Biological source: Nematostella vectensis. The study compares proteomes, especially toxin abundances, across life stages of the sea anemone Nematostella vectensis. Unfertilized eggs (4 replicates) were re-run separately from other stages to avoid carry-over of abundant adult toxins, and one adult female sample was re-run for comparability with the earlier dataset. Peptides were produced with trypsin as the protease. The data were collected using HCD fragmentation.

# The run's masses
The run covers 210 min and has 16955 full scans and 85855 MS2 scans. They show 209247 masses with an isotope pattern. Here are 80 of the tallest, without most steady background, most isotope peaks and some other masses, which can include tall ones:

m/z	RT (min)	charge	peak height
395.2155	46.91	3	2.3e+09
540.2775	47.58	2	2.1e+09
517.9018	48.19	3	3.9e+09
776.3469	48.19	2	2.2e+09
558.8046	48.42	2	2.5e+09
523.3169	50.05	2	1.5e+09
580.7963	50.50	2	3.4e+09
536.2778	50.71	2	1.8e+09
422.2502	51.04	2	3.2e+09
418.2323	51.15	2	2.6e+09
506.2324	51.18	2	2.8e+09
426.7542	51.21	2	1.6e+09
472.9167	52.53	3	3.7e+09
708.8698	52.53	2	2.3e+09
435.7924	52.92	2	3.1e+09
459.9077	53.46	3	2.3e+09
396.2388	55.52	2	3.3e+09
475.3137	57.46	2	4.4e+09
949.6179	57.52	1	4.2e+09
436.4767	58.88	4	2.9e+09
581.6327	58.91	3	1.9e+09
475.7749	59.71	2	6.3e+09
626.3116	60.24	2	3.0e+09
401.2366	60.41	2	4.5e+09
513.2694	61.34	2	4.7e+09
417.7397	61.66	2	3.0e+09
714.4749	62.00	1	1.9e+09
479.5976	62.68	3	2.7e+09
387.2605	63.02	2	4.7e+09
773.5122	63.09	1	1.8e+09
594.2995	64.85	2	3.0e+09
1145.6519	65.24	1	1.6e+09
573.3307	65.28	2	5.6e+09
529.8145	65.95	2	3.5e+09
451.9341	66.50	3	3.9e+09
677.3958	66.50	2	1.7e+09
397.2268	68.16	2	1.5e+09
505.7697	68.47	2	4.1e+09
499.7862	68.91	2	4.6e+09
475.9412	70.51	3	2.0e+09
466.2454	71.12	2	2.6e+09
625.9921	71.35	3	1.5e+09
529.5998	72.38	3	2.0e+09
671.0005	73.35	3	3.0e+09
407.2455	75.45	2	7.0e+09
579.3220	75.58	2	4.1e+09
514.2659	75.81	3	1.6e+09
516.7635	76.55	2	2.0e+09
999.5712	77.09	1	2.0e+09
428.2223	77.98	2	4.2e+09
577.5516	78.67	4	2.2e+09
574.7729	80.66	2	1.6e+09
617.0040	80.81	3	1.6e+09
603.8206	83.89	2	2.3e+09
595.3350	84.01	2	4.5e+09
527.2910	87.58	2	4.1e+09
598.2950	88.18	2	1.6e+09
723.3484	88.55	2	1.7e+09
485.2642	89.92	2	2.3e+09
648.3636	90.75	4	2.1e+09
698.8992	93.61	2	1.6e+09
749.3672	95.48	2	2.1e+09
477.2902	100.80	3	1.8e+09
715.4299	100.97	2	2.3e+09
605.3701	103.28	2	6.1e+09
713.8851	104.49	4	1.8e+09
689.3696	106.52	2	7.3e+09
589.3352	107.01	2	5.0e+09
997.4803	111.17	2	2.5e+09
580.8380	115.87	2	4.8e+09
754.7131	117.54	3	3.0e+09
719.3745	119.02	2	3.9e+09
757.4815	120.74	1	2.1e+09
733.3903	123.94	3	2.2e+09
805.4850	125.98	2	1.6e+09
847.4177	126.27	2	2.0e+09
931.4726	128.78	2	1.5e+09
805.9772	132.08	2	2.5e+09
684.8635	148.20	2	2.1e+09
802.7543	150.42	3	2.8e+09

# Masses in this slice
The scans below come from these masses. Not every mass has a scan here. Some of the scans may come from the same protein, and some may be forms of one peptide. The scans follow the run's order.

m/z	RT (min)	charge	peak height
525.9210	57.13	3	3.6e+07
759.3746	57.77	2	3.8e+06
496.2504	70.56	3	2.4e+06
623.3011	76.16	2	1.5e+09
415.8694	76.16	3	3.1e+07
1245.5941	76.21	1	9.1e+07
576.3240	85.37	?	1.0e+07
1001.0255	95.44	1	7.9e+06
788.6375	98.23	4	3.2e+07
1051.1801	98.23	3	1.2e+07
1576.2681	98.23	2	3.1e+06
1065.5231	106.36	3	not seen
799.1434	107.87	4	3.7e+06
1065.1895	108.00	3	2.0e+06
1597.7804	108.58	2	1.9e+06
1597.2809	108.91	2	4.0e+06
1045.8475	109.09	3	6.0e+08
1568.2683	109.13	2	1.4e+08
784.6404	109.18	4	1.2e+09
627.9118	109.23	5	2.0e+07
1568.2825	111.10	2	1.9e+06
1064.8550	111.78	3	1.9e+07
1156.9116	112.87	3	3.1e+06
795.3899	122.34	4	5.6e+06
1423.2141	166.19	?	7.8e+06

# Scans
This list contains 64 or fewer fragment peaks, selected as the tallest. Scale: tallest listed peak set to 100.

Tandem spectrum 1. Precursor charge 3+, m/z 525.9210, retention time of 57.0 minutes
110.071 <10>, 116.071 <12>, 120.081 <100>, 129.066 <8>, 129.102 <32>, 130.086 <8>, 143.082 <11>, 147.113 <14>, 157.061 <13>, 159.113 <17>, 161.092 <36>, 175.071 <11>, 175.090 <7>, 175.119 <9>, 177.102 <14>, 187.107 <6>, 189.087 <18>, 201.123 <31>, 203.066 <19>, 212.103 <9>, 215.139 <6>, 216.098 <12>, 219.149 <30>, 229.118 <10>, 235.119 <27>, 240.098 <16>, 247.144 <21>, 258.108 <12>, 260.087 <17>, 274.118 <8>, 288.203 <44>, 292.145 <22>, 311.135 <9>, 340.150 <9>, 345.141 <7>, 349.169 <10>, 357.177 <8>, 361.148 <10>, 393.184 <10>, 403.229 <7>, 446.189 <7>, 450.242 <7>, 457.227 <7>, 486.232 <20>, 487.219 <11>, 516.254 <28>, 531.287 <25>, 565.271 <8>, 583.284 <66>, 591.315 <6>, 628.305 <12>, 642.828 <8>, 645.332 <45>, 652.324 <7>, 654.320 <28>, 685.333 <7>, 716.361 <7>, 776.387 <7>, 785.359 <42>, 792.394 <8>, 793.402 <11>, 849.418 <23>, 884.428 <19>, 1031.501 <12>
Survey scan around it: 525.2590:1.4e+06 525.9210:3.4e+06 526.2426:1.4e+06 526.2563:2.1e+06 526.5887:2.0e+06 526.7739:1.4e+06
Peaks accounted for: 349.169 -> y3 +SKD, 175.090 -> y3²⁺, 486.232 -> y4 +H, 583.284 -> y5 +P, 292.145 -> y5²⁺, 654.320 -> y6 +A, 785.359 -> y7 +M, 393.184 -> y7²⁺, 884.428 -> y8 +V, 1031.501 -> y9 +F, 516.254 -> y9²⁺, 189.087 -> b2 +TS, 446.189 -> b4 +QE, 565.271 -> y5-H2O, 685.333 -> y12-H2O²⁺, 161.092 -> a2, 201.123 -> int(EV-CO), 216.098 -> int(SQ), 219.149 -> int(VF-CO), 229.118 -> int(EV), 235.119 -> int(PH), 240.098 -> int(QE-H2O), 247.144 -> int(VF), 258.108 -> int(QE), 345.141 -> int(SQE), 357.177 -> int(QEV), 110.071 -> immonium H, 120.081 -> immonium F
Leading candidate: TSQEVFVMAPHSKD
Probability correct: 99%
Alternative assignments: nothing close

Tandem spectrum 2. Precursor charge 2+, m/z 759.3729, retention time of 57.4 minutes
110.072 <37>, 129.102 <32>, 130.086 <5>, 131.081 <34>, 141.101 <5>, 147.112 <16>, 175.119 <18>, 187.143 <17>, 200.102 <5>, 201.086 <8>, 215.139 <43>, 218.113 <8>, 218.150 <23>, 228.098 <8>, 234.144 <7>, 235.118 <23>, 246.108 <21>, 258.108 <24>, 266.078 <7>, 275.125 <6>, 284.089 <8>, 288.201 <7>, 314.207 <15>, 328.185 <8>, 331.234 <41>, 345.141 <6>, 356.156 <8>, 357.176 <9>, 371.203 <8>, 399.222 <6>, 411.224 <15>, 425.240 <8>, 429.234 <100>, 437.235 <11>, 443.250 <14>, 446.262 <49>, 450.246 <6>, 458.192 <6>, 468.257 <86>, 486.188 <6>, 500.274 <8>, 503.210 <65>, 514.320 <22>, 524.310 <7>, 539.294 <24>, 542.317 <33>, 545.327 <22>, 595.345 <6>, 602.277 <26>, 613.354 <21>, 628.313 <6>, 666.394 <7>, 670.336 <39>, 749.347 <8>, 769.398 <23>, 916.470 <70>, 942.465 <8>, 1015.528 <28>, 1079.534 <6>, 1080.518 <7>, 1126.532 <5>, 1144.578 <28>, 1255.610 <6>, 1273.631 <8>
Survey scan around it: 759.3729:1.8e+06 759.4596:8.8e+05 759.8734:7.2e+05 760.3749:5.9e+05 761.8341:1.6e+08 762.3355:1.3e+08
Peaks accounted for: 147.112 -> y1 +K, 234.144 -> y2 +S, 371.203 -> y3 +H, 468.257 -> y4 +P, 539.294 -> y5 +A, 670.336 -> y6 +M, 769.398 -> y7 +V, 916.470 -> y8 +F, 1015.528 -> y9 +V, 1144.578 -> y10 +E, 246.108 -> b2 +[Carbamidomethyl]-TS, 503.210 -> b4 +QE, 602.277 -> b5 +V, 749.347 -> b6 +F, 129.102 -> y1-H2O, 130.086 -> y1-NH3, 450.246 -> y4-H2O, 1255.610 -> y11-NH3, 628.313 -> y11-NH3²⁺, 228.098 -> b2-H2O, 356.156 -> b3-H2O, 486.188 -> b4-NH3, 131.081 -> a1, 218.113 -> a2, 235.118 -> int(PH), 258.108 -> int(QE), 345.141 -> int(SQE), 357.176 -> int(QEV), 110.072 -> immonium H
Leading candidate: [Carbamidomethyl]-TSQEVFVMAPHSK
Probability correct: 70%
Alternative assignments: nothing close

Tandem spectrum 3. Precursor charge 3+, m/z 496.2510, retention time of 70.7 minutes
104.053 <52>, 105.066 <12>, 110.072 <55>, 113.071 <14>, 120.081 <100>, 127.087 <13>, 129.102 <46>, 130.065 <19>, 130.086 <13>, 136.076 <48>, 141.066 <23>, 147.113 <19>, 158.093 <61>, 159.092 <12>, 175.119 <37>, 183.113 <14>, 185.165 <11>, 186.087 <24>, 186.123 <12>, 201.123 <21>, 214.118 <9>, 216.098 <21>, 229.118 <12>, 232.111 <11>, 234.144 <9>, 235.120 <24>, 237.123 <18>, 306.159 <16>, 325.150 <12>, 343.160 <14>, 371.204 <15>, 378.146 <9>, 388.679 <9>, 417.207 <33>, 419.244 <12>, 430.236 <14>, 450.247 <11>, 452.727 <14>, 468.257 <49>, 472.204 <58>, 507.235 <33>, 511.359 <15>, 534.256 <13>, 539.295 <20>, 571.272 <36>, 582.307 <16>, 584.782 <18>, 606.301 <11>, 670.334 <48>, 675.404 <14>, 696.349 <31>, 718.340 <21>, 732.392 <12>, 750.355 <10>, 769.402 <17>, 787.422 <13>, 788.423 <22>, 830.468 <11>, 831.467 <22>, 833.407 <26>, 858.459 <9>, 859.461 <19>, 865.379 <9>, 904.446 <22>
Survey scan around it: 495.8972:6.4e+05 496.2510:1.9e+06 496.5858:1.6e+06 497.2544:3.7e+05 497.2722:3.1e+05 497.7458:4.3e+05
Peaks accounted for: 147.113 -> y1 +K, 234.144 -> y2 +S, 371.204 -> y3 +H, 468.257 -> y4 +P, 539.295 -> y5 +A, 670.334 -> y6 +M, 769.402 -> y7 +V, 343.160 -> b3 +[Delta:H(2)C(2)]-TSQ, 472.204 -> b4 +E, 571.272 -> b5 +V, 718.340 -> b6 +F, 129.102 -> y1-H2O, 130.086 -> y1-NH3, 450.247 -> y4-H2O, 325.150 -> b3-H2O, 104.053 -> immonium M, 110.072 -> immonium H, 120.081 -> immonium F
Leading candidate: [Delta:H(2)C(2)]-TSQEVFVMAPHSK
Probability correct: 90%
Alternative assignments: nothing close

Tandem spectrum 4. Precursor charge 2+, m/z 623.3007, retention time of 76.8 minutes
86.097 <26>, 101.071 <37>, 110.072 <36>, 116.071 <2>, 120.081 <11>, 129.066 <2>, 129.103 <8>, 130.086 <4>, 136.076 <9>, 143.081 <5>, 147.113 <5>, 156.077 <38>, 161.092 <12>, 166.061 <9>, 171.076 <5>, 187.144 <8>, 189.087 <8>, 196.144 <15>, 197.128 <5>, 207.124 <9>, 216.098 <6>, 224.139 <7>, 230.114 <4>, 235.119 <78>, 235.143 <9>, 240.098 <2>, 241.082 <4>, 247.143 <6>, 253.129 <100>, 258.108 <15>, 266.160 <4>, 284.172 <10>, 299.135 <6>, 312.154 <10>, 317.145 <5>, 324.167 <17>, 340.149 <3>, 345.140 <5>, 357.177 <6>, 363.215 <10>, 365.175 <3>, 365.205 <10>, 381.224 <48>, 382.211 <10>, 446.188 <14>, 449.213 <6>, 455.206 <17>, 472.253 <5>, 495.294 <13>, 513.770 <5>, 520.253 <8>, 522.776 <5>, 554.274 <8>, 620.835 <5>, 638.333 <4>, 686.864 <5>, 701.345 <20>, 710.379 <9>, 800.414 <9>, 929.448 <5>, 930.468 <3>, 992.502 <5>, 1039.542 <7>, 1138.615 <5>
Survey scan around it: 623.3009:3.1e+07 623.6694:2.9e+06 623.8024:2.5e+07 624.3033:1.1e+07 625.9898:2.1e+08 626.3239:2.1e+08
Against scan 1, this peptide measures about 330.15 Da lighter. Shared peaks include scan 1's b2 and b4. Shifted by that mass: that scan's y4 to 156.077 (y1 here), y5 to 253.129 (y2 here), y6 to 324.167 (y3 here), y7 to 455.206 (y4 here), y8 to 554.274 (y5 here).
Peaks accounted for: 156.077 -> y1 +H, 253.129 -> y2 +P, 324.167 -> y3 +A, 455.206 -> y4 +M, 554.274 -> y5 +V, 701.345 -> y6 +F, 800.414 -> y7 +V, 929.448 -> y8 +E, 189.087 -> b2 +TS, 317.145 -> b3 +Q, 446.188 -> b4 +E, 235.119 -> y2-H2O, 520.253 -> y9-H2O²⁺, 171.076 -> b2-H2O, 299.135 -> b3-H2O, 161.092 -> a2, 216.098 -> int(SQ), 230.114 -> int(QE-CO), 240.098 -> int(QE-H2O), 247.143 -> int(VF), 258.108 -> int(QE), 345.140 -> int(SQE), 357.177 -> int(QEV), 101.071 -> immonium Q, 110.072 -> immonium H, 120.081 -> immonium F
Leading candidate: TSQEVFVMAPH
Probability correct: 99%
Alternative assignments: nothing close

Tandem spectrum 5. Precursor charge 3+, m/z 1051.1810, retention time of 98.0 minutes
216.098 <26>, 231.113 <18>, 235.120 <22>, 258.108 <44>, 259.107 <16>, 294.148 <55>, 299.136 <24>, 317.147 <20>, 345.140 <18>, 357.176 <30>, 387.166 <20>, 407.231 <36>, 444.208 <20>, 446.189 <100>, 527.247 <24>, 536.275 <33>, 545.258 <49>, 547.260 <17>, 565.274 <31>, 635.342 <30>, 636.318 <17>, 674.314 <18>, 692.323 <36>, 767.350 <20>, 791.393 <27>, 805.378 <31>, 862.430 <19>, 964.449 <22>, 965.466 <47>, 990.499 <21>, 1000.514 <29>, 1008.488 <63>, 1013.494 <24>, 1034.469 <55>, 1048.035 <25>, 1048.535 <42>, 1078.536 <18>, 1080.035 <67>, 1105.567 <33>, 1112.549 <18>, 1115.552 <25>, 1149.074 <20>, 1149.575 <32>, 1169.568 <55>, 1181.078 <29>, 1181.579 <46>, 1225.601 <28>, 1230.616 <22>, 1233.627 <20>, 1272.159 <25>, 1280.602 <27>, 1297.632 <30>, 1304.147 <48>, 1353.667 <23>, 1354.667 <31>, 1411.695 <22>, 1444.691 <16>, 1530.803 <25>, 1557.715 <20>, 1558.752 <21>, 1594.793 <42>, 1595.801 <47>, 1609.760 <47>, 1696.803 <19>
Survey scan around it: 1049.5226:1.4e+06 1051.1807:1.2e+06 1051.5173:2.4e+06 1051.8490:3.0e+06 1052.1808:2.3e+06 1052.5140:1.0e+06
Compared with scan 1, the neutral mass is about 1575.78 Da heavier. Shared peaks include that scan's b4. Shifted by that mass, divided by the ion's charge: that scan's y5²⁺ to 1080.035 (y19²⁺ here), y7²⁺ to 1181.078 (y21²⁺ here), y9²⁺ to 1304.147 (y23²⁺ here).
Peaks accounted for: 294.148 -> y2 +M[Oxidation]K, 407.231 -> y3 +I, 536.275 -> y4 +E, 635.342 -> y5 +V, 965.466 -> y8 +C[Carbamidomethyl]GI, 1112.549 -> y9 +F, 1169.568 -> y10 +G, 1297.632 -> y11 +Q, 1594.793 -> y14 +PSI, 1080.035 -> y19²⁺, 1115.552 -> y20²⁺ +A, 1181.078 -> y21²⁺ +M, 1230.616 -> y22²⁺ +V, 1304.147 -> y23²⁺ +F, 1353.667 -> y24²⁺ +V, 317.147 -> b3 +TSQ, 446.189 -> b4 +E, 545.258 -> b5 +V, 692.323 -> b6 +F, 791.393 -> b7 +V, 1557.715 -> b14, 1105.567 -> y10-CH4SO, 1233.627 -> y11-CH4SO, 1280.602 -> y11-NH3, 1530.803 -> y14-CH4SO, 1048.035 -> y19-CH4SO²⁺, 1149.074 -> y21-CH4SO²⁺, 299.136 -> b3-H2O, 527.247 -> b5-H2O, 674.314 -> b6-H2O, 216.098 -> int(SQ), 235.120 -> int(PH), 258.108 -> int(QE), 345.140 -> int(SQE), 357.176 -> int(QEV), 444.208 -> int(SQEV), 565.274 -> int(PHSKD), 1048.535 -> y19-CH4SO²⁺ M+1, 1149.575 -> y21-CH4SO²⁺ M+1, 1181.579 -> y21²⁺ M+1, 1595.801 -> y14 M+1
Leading candidate: TSQEVFVMAPHSKDPSIQGFC[Carbamidomethyl]GIVEIM[Oxidation]K
Probability correct: 99%
Alternative assignments: nothing close

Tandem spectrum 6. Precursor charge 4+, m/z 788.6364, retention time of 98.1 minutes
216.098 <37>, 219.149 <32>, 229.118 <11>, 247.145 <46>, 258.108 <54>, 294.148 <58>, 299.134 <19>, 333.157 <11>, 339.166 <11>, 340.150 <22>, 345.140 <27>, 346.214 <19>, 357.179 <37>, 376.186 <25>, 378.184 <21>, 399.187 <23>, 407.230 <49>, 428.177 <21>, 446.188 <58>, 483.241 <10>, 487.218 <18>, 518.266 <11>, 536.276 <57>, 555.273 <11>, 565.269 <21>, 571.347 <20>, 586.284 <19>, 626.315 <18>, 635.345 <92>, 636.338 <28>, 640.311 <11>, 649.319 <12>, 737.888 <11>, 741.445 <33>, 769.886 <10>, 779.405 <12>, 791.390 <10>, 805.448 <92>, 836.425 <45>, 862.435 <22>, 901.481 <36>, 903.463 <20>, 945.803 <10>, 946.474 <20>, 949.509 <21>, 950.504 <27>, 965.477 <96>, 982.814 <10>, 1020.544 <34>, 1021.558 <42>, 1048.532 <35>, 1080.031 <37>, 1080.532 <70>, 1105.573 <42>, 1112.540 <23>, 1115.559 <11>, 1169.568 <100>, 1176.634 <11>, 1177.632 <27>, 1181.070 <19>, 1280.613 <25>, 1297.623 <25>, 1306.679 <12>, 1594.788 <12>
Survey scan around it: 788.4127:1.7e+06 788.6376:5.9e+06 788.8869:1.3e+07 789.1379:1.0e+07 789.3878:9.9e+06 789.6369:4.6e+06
The same neutral mass as scan 5, at another charge and at about the same time. Recurring here: that scan's y8, y9, y10, y11, y14, y19²⁺, y20²⁺ and y21²⁺.
Peaks accounted for: 294.148 -> y2 +M[Oxidation]K, 407.230 -> y3 +I, 536.276 -> y4 +E, 635.345 -> y5 +V, 805.448 -> y7 +GI, 965.477 -> y8 +C[Carbamidomethyl], 483.241 -> y8²⁺, 1112.540 -> y9 +F, 1169.568 -> y10 +G, 1297.623 -> y11 +Q, 649.319 -> y11²⁺, 1594.788 -> y14 +PSI, 1080.031 -> y19²⁺, 1115.559 -> y20²⁺ +A, 1181.070 -> y21²⁺ +M, 945.803 -> y25³⁺, 446.188 -> b4, 791.390 -> b7 +VFV, 518.266 -> y4-H2O, 571.347 -> y5-CH4SO, 741.445 -> y7-CH4SO, 901.481 -> y8-CH4SO, 1105.573 -> y10-CH4SO, 1280.613 -> y11-NH3, 640.311 -> y11-H2O²⁺, 299.134 -> b3-H2O, 428.177 -> b4-H2O, 216.098 -> int(SQ), 219.149 -> int(VF-CO), 229.118 -> int(EV), 247.145 -> int(VF), 258.108 -> int(QE), 333.157 -> int(QGF), 339.166 -> int(QEV-H2O), 345.140 -> int(SQE), 346.214 -> int(VFV), 357.179 -> int(QEV), 376.186 -> int(EVF), 378.184 -> int(FVM), 565.269 -> int(PHSKD), 1080.532 -> y19²⁺ M+1
Leading candidate: TSQEVFVMAPHSKDPSIQGFC[Carbamidomethyl]GIVEIM[Oxidation]K
Probability correct: 99%
Alternative assignments: nothing close

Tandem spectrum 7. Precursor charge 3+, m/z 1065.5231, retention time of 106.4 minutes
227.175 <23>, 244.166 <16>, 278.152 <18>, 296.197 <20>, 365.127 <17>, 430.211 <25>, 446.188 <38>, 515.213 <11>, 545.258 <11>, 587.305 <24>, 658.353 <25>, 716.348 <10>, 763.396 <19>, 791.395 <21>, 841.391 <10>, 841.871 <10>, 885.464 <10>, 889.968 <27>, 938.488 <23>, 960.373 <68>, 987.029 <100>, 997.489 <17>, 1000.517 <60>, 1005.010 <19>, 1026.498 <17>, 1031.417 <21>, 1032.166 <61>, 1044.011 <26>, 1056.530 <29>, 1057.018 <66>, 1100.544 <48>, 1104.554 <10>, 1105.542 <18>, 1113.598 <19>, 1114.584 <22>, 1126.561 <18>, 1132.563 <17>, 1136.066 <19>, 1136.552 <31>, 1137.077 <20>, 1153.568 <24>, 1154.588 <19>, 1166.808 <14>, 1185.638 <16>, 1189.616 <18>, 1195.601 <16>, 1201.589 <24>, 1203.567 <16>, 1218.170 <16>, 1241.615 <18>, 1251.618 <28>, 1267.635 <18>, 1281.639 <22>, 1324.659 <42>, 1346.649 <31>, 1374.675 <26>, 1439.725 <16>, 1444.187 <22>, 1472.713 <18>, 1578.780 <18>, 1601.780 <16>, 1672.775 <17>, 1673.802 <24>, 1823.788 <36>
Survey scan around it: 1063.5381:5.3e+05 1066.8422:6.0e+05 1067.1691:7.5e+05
Peaks accounted for: 278.152 -> y2 +MK, 1153.568 -> y10, 1281.639 -> y11 +Q, 1578.780 -> y14 +PSI, 1439.725 -> y25²⁺, 446.188 -> b4, 545.258 -> b5 +V, 791.395 -> b7 +FV, 1203.567 -> b21²⁺, 1136.552 -> y10-NH3, 763.396 -> a7
Leading candidate: TSQEVFVM[Oxidation]APHSK[Carbamyl]DPSIQGFC[Carbamidomethyl]GIVEIMK
Probability correct: 35%
Alternative assignments: nothing close

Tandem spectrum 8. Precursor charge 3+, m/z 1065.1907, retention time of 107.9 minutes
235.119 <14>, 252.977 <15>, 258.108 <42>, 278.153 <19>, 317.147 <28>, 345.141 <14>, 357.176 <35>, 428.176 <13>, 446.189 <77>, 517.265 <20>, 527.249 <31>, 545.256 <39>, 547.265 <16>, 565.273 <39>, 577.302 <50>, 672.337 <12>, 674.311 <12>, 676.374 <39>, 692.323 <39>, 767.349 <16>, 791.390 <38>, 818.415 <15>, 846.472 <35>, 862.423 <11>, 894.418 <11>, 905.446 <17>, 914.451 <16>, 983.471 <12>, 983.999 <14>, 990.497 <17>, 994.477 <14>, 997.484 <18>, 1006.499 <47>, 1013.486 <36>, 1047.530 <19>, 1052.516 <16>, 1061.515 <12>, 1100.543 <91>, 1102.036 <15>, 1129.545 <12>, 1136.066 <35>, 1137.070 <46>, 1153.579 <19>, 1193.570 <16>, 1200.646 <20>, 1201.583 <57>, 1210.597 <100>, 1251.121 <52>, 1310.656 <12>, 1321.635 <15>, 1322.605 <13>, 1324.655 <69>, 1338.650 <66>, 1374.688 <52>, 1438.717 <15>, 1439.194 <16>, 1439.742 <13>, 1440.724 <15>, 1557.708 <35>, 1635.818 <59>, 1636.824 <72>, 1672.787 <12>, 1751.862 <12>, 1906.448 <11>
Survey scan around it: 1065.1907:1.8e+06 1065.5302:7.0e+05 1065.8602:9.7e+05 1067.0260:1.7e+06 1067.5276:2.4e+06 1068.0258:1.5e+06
Peaks accounted for: no ion series assigned
Leading candidate: not identified

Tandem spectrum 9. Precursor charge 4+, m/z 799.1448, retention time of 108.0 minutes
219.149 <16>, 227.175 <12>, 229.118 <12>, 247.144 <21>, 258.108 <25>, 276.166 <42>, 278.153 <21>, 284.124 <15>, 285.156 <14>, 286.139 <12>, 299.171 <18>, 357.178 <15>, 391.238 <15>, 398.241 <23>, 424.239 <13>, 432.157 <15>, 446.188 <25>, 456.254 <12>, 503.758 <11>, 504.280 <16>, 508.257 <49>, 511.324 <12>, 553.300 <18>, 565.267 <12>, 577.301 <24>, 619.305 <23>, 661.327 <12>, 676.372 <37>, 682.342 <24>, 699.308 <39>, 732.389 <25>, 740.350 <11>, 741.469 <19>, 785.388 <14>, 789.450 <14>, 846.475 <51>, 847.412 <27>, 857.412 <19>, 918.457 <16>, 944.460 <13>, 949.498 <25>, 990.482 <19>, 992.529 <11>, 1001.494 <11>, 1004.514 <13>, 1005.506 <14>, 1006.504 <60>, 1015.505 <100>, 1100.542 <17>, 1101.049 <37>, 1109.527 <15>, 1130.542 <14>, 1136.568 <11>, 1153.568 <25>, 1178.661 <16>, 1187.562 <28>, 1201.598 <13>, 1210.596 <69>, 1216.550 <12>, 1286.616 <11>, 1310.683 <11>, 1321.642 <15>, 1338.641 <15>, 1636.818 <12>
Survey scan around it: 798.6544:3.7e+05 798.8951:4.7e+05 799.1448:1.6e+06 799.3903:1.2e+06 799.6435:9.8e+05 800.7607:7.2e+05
Peaks accounted for: 278.153 -> y2 +MK, 391.238 -> y3 +I, 789.450 -> y7, 949.498 -> y8 +C[Carbamidomethyl], 1153.568 -> y10 +GF, 577.301 -> y10²⁺, 847.412 -> y15²⁺, 1101.049 -> y19²⁺, 1136.568 -> y20²⁺ +A, 446.188 -> b4
Leading candidate: TSQEVFVMAPHSK[Carboxymethyl]DPSIQGFC[Carbamidomethyl]GIVEIMK
Probability correct: 25%
Alternative assignments: nothing close

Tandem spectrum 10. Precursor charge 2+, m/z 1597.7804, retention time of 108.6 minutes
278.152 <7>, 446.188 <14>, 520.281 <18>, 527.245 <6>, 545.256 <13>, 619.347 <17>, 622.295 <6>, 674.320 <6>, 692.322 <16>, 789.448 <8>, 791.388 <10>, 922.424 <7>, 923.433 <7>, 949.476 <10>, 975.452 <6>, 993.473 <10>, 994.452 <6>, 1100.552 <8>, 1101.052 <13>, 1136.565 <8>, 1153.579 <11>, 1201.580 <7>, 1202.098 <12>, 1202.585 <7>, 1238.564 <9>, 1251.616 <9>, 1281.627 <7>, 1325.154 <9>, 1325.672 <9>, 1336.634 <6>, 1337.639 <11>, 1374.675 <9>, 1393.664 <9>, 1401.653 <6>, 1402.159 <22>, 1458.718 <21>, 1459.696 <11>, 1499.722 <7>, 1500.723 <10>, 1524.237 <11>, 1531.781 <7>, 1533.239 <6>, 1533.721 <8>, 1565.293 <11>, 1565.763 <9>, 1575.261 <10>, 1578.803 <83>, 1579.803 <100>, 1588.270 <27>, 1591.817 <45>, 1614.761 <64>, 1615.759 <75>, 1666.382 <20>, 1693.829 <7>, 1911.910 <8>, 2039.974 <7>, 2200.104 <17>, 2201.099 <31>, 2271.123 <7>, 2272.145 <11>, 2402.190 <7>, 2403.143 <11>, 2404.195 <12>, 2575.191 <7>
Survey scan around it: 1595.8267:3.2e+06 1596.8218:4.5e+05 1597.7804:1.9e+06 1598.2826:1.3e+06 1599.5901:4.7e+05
Peaks accounted for: 278.152 -> y2 +MK, 520.281 -> y4 +EI, 619.347 -> y5 +V, 789.448 -> y7 +GI, 949.476 -> y8 +C[Carbamidomethyl], 1153.579 -> y10 +GF, 1281.627 -> y11 +Q, 1578.803 -> y14 +PSI, 1693.829 -> y15 +D, 1202.585 -> y21²⁺, 446.188 -> b4, 545.256 -> b5 +V, 692.322 -> b6 +F, 791.388 -> b7 +V, 922.424 -> b8 +M, 993.473 -> b9 +A, 1136.565 -> y10-NH3, 527.245 -> b5-H2O, 674.320 -> b6-H2O, 975.452 -> b9-H2O, 1393.664 -> b25-H2O²⁺, 923.433 -> b8 M+1, 1579.803 -> y14 M+1
Leading candidate: TSQEVFVMAP[Oxidation]HSK[Carbamyl]DPSIQGFC[Carbamidomethyl]GIVEIMK
Probability correct: 25%
Alternative assignments: TSQEVFVM[Oxidation]APHSK[Carbamyl]DPSIQGFC[Carbamidomethyl]GIVEIMK (prob. 5%)
The fragments leave the site open.

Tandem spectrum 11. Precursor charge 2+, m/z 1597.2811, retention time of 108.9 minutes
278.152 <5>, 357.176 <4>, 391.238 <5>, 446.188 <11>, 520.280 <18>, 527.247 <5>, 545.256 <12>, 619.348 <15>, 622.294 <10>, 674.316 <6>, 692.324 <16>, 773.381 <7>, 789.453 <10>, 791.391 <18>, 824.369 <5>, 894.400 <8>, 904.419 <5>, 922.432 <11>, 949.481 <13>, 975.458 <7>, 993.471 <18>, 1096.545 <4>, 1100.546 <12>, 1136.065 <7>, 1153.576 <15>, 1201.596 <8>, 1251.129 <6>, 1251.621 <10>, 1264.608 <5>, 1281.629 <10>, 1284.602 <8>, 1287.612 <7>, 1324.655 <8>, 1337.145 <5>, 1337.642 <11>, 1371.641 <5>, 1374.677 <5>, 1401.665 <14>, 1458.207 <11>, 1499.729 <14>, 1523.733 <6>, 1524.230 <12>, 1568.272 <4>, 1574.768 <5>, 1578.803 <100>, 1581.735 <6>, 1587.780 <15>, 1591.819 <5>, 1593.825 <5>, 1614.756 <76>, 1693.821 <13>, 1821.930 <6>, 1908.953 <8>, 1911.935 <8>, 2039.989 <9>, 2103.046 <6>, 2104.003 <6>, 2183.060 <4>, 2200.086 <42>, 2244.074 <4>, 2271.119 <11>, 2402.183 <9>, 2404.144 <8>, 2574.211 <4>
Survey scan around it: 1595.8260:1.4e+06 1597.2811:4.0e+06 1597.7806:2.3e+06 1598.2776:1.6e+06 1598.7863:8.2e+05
Peaks accounted for: no ion series assigned
Leading candidate: not identified

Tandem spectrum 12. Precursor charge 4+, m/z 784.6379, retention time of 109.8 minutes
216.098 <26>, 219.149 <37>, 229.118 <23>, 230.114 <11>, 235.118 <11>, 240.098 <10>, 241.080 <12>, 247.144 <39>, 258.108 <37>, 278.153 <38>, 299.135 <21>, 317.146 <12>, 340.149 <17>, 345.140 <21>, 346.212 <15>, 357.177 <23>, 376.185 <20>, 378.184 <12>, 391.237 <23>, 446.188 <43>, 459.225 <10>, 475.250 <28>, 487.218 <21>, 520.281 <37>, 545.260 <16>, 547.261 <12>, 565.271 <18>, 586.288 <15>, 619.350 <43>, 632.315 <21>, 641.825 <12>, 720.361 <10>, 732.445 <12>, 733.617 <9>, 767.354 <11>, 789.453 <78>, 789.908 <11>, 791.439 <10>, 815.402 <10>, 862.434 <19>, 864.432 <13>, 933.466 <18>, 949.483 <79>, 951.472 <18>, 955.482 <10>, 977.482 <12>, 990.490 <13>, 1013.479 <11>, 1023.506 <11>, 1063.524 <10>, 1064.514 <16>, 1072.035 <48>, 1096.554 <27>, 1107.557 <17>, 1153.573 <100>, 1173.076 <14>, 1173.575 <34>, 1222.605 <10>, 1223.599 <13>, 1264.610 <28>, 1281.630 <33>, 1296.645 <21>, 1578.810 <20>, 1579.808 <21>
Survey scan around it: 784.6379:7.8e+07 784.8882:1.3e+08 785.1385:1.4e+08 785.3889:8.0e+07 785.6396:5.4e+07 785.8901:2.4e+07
Relative to scan 6, the neutral mass is about 15.99 Da lighter. Shared peaks include scan 6's b4. Shifted by that mass: scan 6's y2 to 278.153, y3 to 391.237, y4 to 520.281, y5 to 619.350, y7 to 789.453.
Peaks accounted for: 278.153 -> y2 +MK, 391.237 -> y3 +I, 520.281 -> y4 +E, 619.350 -> y5 +V, 789.453 -> y7 +GI, 949.483 -> y8 +C[Carbamidomethyl], 475.250 -> y8²⁺, 1096.554 -> y9 +F, 1153.573 -> y10 +G, 1281.630 -> y11 +Q, 1578.810 -> y14 +PSI, 789.908 -> y14²⁺, 1023.506 -> y18²⁺, 1072.035 -> y19²⁺ +P, 1107.557 -> y20²⁺ +A, 1173.076 -> y21²⁺ +M, 1222.605 -> y22²⁺ +V, 815.402 -> y22³⁺, 864.432 -> y23³⁺ +F, 317.146 -> b3 +TSQ, 446.188 -> b4 +E, 545.260 -> b5 +V, 1264.610 -> y11-NH3, 632.315 -> y11-H2O²⁺, 1063.524 -> y19-NH3²⁺, 299.135 -> b3-H2O, 216.098 -> int(SQ), 219.149 -> int(VF-CO), 229.118 -> int(EV), 230.114 -> int(QE-CO), 235.118 -> int(PH), 240.098 -> int(QE-H2O), 247.144 -> int(VF), 258.108 -> int(QE), 345.140 -> int(SQE), 346.212 -> int(VFV), 357.177 -> int(QEV), 376.185 -> int(EVF), 378.184 -> int(FVM), 565.271 -> int(PHSKD), 1173.575 -> y21²⁺ M+1, 1579.808 -> y14 M+1
Leading candidate: TSQEVFVMAPHSKDPSIQGFC[Carbamidomethyl]GIVEIMK
Probability correct: 99%
Alternative assignments: nothing close

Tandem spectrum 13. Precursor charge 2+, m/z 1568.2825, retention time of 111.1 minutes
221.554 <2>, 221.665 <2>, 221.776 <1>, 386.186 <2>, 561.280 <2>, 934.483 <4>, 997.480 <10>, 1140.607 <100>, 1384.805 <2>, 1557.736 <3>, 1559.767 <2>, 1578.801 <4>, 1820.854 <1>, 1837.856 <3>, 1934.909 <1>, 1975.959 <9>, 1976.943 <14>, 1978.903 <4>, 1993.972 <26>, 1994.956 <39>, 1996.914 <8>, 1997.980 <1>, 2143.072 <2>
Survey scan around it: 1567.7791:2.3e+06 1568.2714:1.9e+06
Peaks accounted for: 1578.801 -> y14, 2143.072 -> y19, 1557.736 -> b14, 1837.856 -> b17-NH3, 1559.767 -> parent-NH3²⁺
Leading candidate: TSQEVFVMAPHSKDPSIQGFC[Carbamidomethyl]GIVEIMK
Probability correct: 60%
Alternative assignments: nothing close

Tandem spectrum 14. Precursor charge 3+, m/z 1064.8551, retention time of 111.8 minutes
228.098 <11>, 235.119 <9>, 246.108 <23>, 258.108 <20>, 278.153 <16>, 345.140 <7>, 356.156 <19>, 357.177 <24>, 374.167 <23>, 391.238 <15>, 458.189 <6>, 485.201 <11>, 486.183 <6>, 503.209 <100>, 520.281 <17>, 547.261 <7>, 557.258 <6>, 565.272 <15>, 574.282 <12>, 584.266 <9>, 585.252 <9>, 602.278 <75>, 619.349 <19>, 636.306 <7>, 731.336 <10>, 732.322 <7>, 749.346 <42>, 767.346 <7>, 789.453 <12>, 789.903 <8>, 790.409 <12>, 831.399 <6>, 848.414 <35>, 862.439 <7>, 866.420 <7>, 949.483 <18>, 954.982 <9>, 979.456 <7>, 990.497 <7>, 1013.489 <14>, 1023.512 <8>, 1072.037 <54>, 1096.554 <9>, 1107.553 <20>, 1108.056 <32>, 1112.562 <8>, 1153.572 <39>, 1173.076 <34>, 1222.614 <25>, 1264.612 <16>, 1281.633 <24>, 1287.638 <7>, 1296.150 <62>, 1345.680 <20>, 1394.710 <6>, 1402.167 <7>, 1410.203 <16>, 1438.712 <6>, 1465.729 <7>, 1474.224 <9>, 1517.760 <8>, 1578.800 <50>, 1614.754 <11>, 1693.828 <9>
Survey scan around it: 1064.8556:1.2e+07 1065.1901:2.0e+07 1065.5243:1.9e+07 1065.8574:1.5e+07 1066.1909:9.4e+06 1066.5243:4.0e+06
Against scan 12, this peptide measures about 57.02 Da heavier. Shared peaks include that scan's y11, y14, y14²⁺, y18²⁺, y19²⁺, y20²⁺, y21²⁺ and y22²⁺. Shifted by that mass: scan 12's b3 to 374.167, b4 to 503.209, b5 to 602.278.
Peaks accounted for: 278.153 -> y2 +MK, 391.238 -> y3 +I, 520.281 -> y4 +E, 619.349 -> y5 +V, 789.453 -> y7 +GI, 949.483 -> y8 +C[Carbamidomethyl], 1096.554 -> y9 +F, 1153.572 -> y10 +G, 1281.633 -> y11 +Q, 1394.710 -> y12 +I, 1578.800 -> y14 +PS, 789.903 -> y14²⁺, 1693.828 -> y15 +D, 954.982 -> y17²⁺ +SK, 1023.512 -> y18²⁺ +H, 1072.037 -> y19²⁺ +P, 1107.553 -> y20²⁺ +A, 1173.076 -> y21²⁺ +M, 1222.614 -> y22²⁺ +V, 1296.150 -> y23²⁺ +F, 1345.680 -> y24²⁺ +V, 1410.203 -> y25²⁺ +E, 1474.224 -> y26²⁺ +Q, 246.108 -> b2 +[Carbamidomethyl]-TS, 374.167 -> b3 +Q, 503.209 -> b4 +E, 602.278 -> b5 +V, 749.346 -> b6 +F, 848.414 -> b7 +V, 979.456 -> b8 +M, 1614.754 -> b14, 1264.612 -> y11-NH3, 1287.638 -> y23-NH3²⁺, 1465.729 -> y26-NH3²⁺, 228.098 -> b2-H2O, 356.156 -> b3-H2O, 485.201 -> b4-H2O, 486.183 -> b4-NH3, 584.266 -> b5-H2O, 585.252 -> b5-NH3, 731.336 -> b6-H2O, 732.322 -> b6-NH3, 574.282 -> a5, 235.119 -> int(PH), 258.108 -> int(QE), 345.140 -> int(SQE), 357.177 -> int(QEV), 565.272 -> int(PHSKD), 790.409 -> y14²⁺ M+1, 1108.056 -> y20²⁺ M+1
Leading candidate: [Carbamidomethyl]-TSQEVFVMAPHSKDPSIQGFC[Carbamidomethyl]GIVEIMK
Probability correct: 70%
Alternative assignments: nothing close

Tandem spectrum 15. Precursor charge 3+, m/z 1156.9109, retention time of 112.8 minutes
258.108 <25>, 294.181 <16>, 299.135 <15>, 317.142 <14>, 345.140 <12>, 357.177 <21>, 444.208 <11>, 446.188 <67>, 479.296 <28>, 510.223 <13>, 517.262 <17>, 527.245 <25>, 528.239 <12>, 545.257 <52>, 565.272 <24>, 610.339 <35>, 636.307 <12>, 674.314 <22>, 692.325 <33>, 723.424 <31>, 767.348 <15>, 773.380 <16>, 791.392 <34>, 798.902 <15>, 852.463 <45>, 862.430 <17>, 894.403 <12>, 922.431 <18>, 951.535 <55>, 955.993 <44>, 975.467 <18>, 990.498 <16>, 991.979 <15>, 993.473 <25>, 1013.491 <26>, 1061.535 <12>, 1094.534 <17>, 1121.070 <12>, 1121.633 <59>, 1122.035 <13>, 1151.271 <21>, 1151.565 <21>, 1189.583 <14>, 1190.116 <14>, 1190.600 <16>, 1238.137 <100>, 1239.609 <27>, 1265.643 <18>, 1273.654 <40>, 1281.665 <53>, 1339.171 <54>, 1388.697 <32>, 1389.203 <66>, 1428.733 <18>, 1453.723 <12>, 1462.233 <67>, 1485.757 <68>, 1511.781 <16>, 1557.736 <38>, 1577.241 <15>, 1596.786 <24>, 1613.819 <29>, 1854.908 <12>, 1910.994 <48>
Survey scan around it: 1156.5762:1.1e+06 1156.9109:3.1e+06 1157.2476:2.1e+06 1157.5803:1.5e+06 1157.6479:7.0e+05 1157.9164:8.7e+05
Peaks accounted for: no ion series assigned
Leading candidate: unidentified

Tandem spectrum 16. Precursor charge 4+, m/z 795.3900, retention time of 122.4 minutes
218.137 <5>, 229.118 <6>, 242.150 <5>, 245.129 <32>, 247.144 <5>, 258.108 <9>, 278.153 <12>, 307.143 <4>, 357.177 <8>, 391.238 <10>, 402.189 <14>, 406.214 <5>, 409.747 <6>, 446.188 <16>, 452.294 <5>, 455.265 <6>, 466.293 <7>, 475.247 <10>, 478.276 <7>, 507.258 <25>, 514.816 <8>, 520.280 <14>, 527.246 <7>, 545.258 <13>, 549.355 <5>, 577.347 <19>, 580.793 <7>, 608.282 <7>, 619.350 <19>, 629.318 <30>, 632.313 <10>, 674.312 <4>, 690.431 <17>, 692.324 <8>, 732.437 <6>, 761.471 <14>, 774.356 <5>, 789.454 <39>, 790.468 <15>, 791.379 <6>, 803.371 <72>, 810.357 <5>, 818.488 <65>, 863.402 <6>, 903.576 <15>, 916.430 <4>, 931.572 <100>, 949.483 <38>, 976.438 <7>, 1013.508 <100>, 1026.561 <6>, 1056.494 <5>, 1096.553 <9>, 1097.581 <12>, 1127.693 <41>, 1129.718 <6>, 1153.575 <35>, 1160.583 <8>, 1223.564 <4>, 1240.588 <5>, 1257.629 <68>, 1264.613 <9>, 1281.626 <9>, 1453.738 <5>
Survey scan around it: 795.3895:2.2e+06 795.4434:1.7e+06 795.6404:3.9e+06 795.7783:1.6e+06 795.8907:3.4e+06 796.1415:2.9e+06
Peaks accounted for: no ion series assigned
Leading candidate: no peptide assigned

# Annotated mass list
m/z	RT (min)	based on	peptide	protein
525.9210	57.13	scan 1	TSQEVFVMAPHSKD	Vitellogenin (A7S177)
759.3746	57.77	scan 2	[Carbamidomethyl]-TSQEVFVMAPHSK (uncertain)	Vitellogenin (A7S177), if the peptide is right
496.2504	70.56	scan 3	[Delta:H(2)C(2)]-TSQEVFVMAPHSK	Vitellogenin (A7S177)
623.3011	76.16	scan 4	TSQEVFVMAPH	Vitellogenin (A7S177)
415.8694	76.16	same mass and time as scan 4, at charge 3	TSQEVFVMAPH	Vitellogenin (A7S177)
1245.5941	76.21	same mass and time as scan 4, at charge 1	TSQEVFVMAPH	Vitellogenin (A7S177)
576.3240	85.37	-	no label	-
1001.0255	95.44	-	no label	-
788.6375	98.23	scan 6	TSQEVFVMAPHSKDPSIQGFC[Carbamidomethyl]GIVEIM[Oxidation]K	Vitellogenin (A7S177)
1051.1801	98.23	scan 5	TSQEVFVMAPHSKDPSIQGFC[Carbamidomethyl]GIVEIM[Oxidation]K	Vitellogenin (A7S177)
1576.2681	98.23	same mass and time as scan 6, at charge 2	TSQEVFVMAPHSKDPSIQGFC[Carbamidomethyl]GIVEIM[Oxidation]K	Vitellogenin (A7S177)
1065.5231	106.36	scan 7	TSQEVFVM[Oxidation]APHSK[Carbamyl]DPSIQGFC[Carbamidomethyl]GIVEIMK (only a guess)	Vitellogenin (A7S177), if the peptide is right
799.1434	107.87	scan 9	TSQEVFVMAPHSK[Carboxymethyl]DPSIQGFC[Carbamidomethyl]GIVEIMK (only a guess)	Vitellogenin (A7S177), if the peptide is right
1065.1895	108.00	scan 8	no label	-
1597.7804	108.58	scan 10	TSQEVFVMAP[Oxidation]HSK[Carbamyl]DPSIQGFC[Carbamidomethyl]GIVEIMK (only a guess)	Vitellogenin (A7S177), if the peptide is right
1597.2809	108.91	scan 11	no label	-
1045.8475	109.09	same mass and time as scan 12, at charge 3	TSQEVFVMAPHSKDPSIQGFC[Carbamidomethyl]GIVEIMK	Vitellogenin (A7S177)
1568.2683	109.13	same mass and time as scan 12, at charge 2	TSQEVFVMAPHSKDPSIQGFC[Carbamidomethyl]GIVEIMK	Vitellogenin (A7S177)
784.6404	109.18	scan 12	TSQEVFVMAPHSKDPSIQGFC[Carbamidomethyl]GIVEIMK	Vitellogenin (A7S177)
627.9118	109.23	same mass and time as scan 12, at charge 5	TSQEVFVMAPHSKDPSIQGFC[Carbamidomethyl]GIVEIMK	Vitellogenin (A7S177)
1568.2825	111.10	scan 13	TSQEVFVMAPHSKDPSIQGFC[Carbamidomethyl]GIVEIMK (uncertain)	Vitellogenin (A7S177), if the peptide is right
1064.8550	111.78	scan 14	[Carbamidomethyl]-TSQEVFVMAPHSKDPSIQGFC[Carbamidomethyl]GIVEIMK (uncertain)	Vitellogenin (A7S177), if the peptide is right
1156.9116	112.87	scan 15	no label	-
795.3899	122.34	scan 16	no label	-
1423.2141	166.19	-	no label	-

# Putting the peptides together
- Scans 1, 3, 4, 5, 6 and 12: 4 peptides of Vitellogenin (NEMVEDRAFT_v1g205229, A7S177). These scans cover residues 1014-1041 of its 1488 residues. Scans 2, 7, 9, 10, 13 and 14 may belong here too.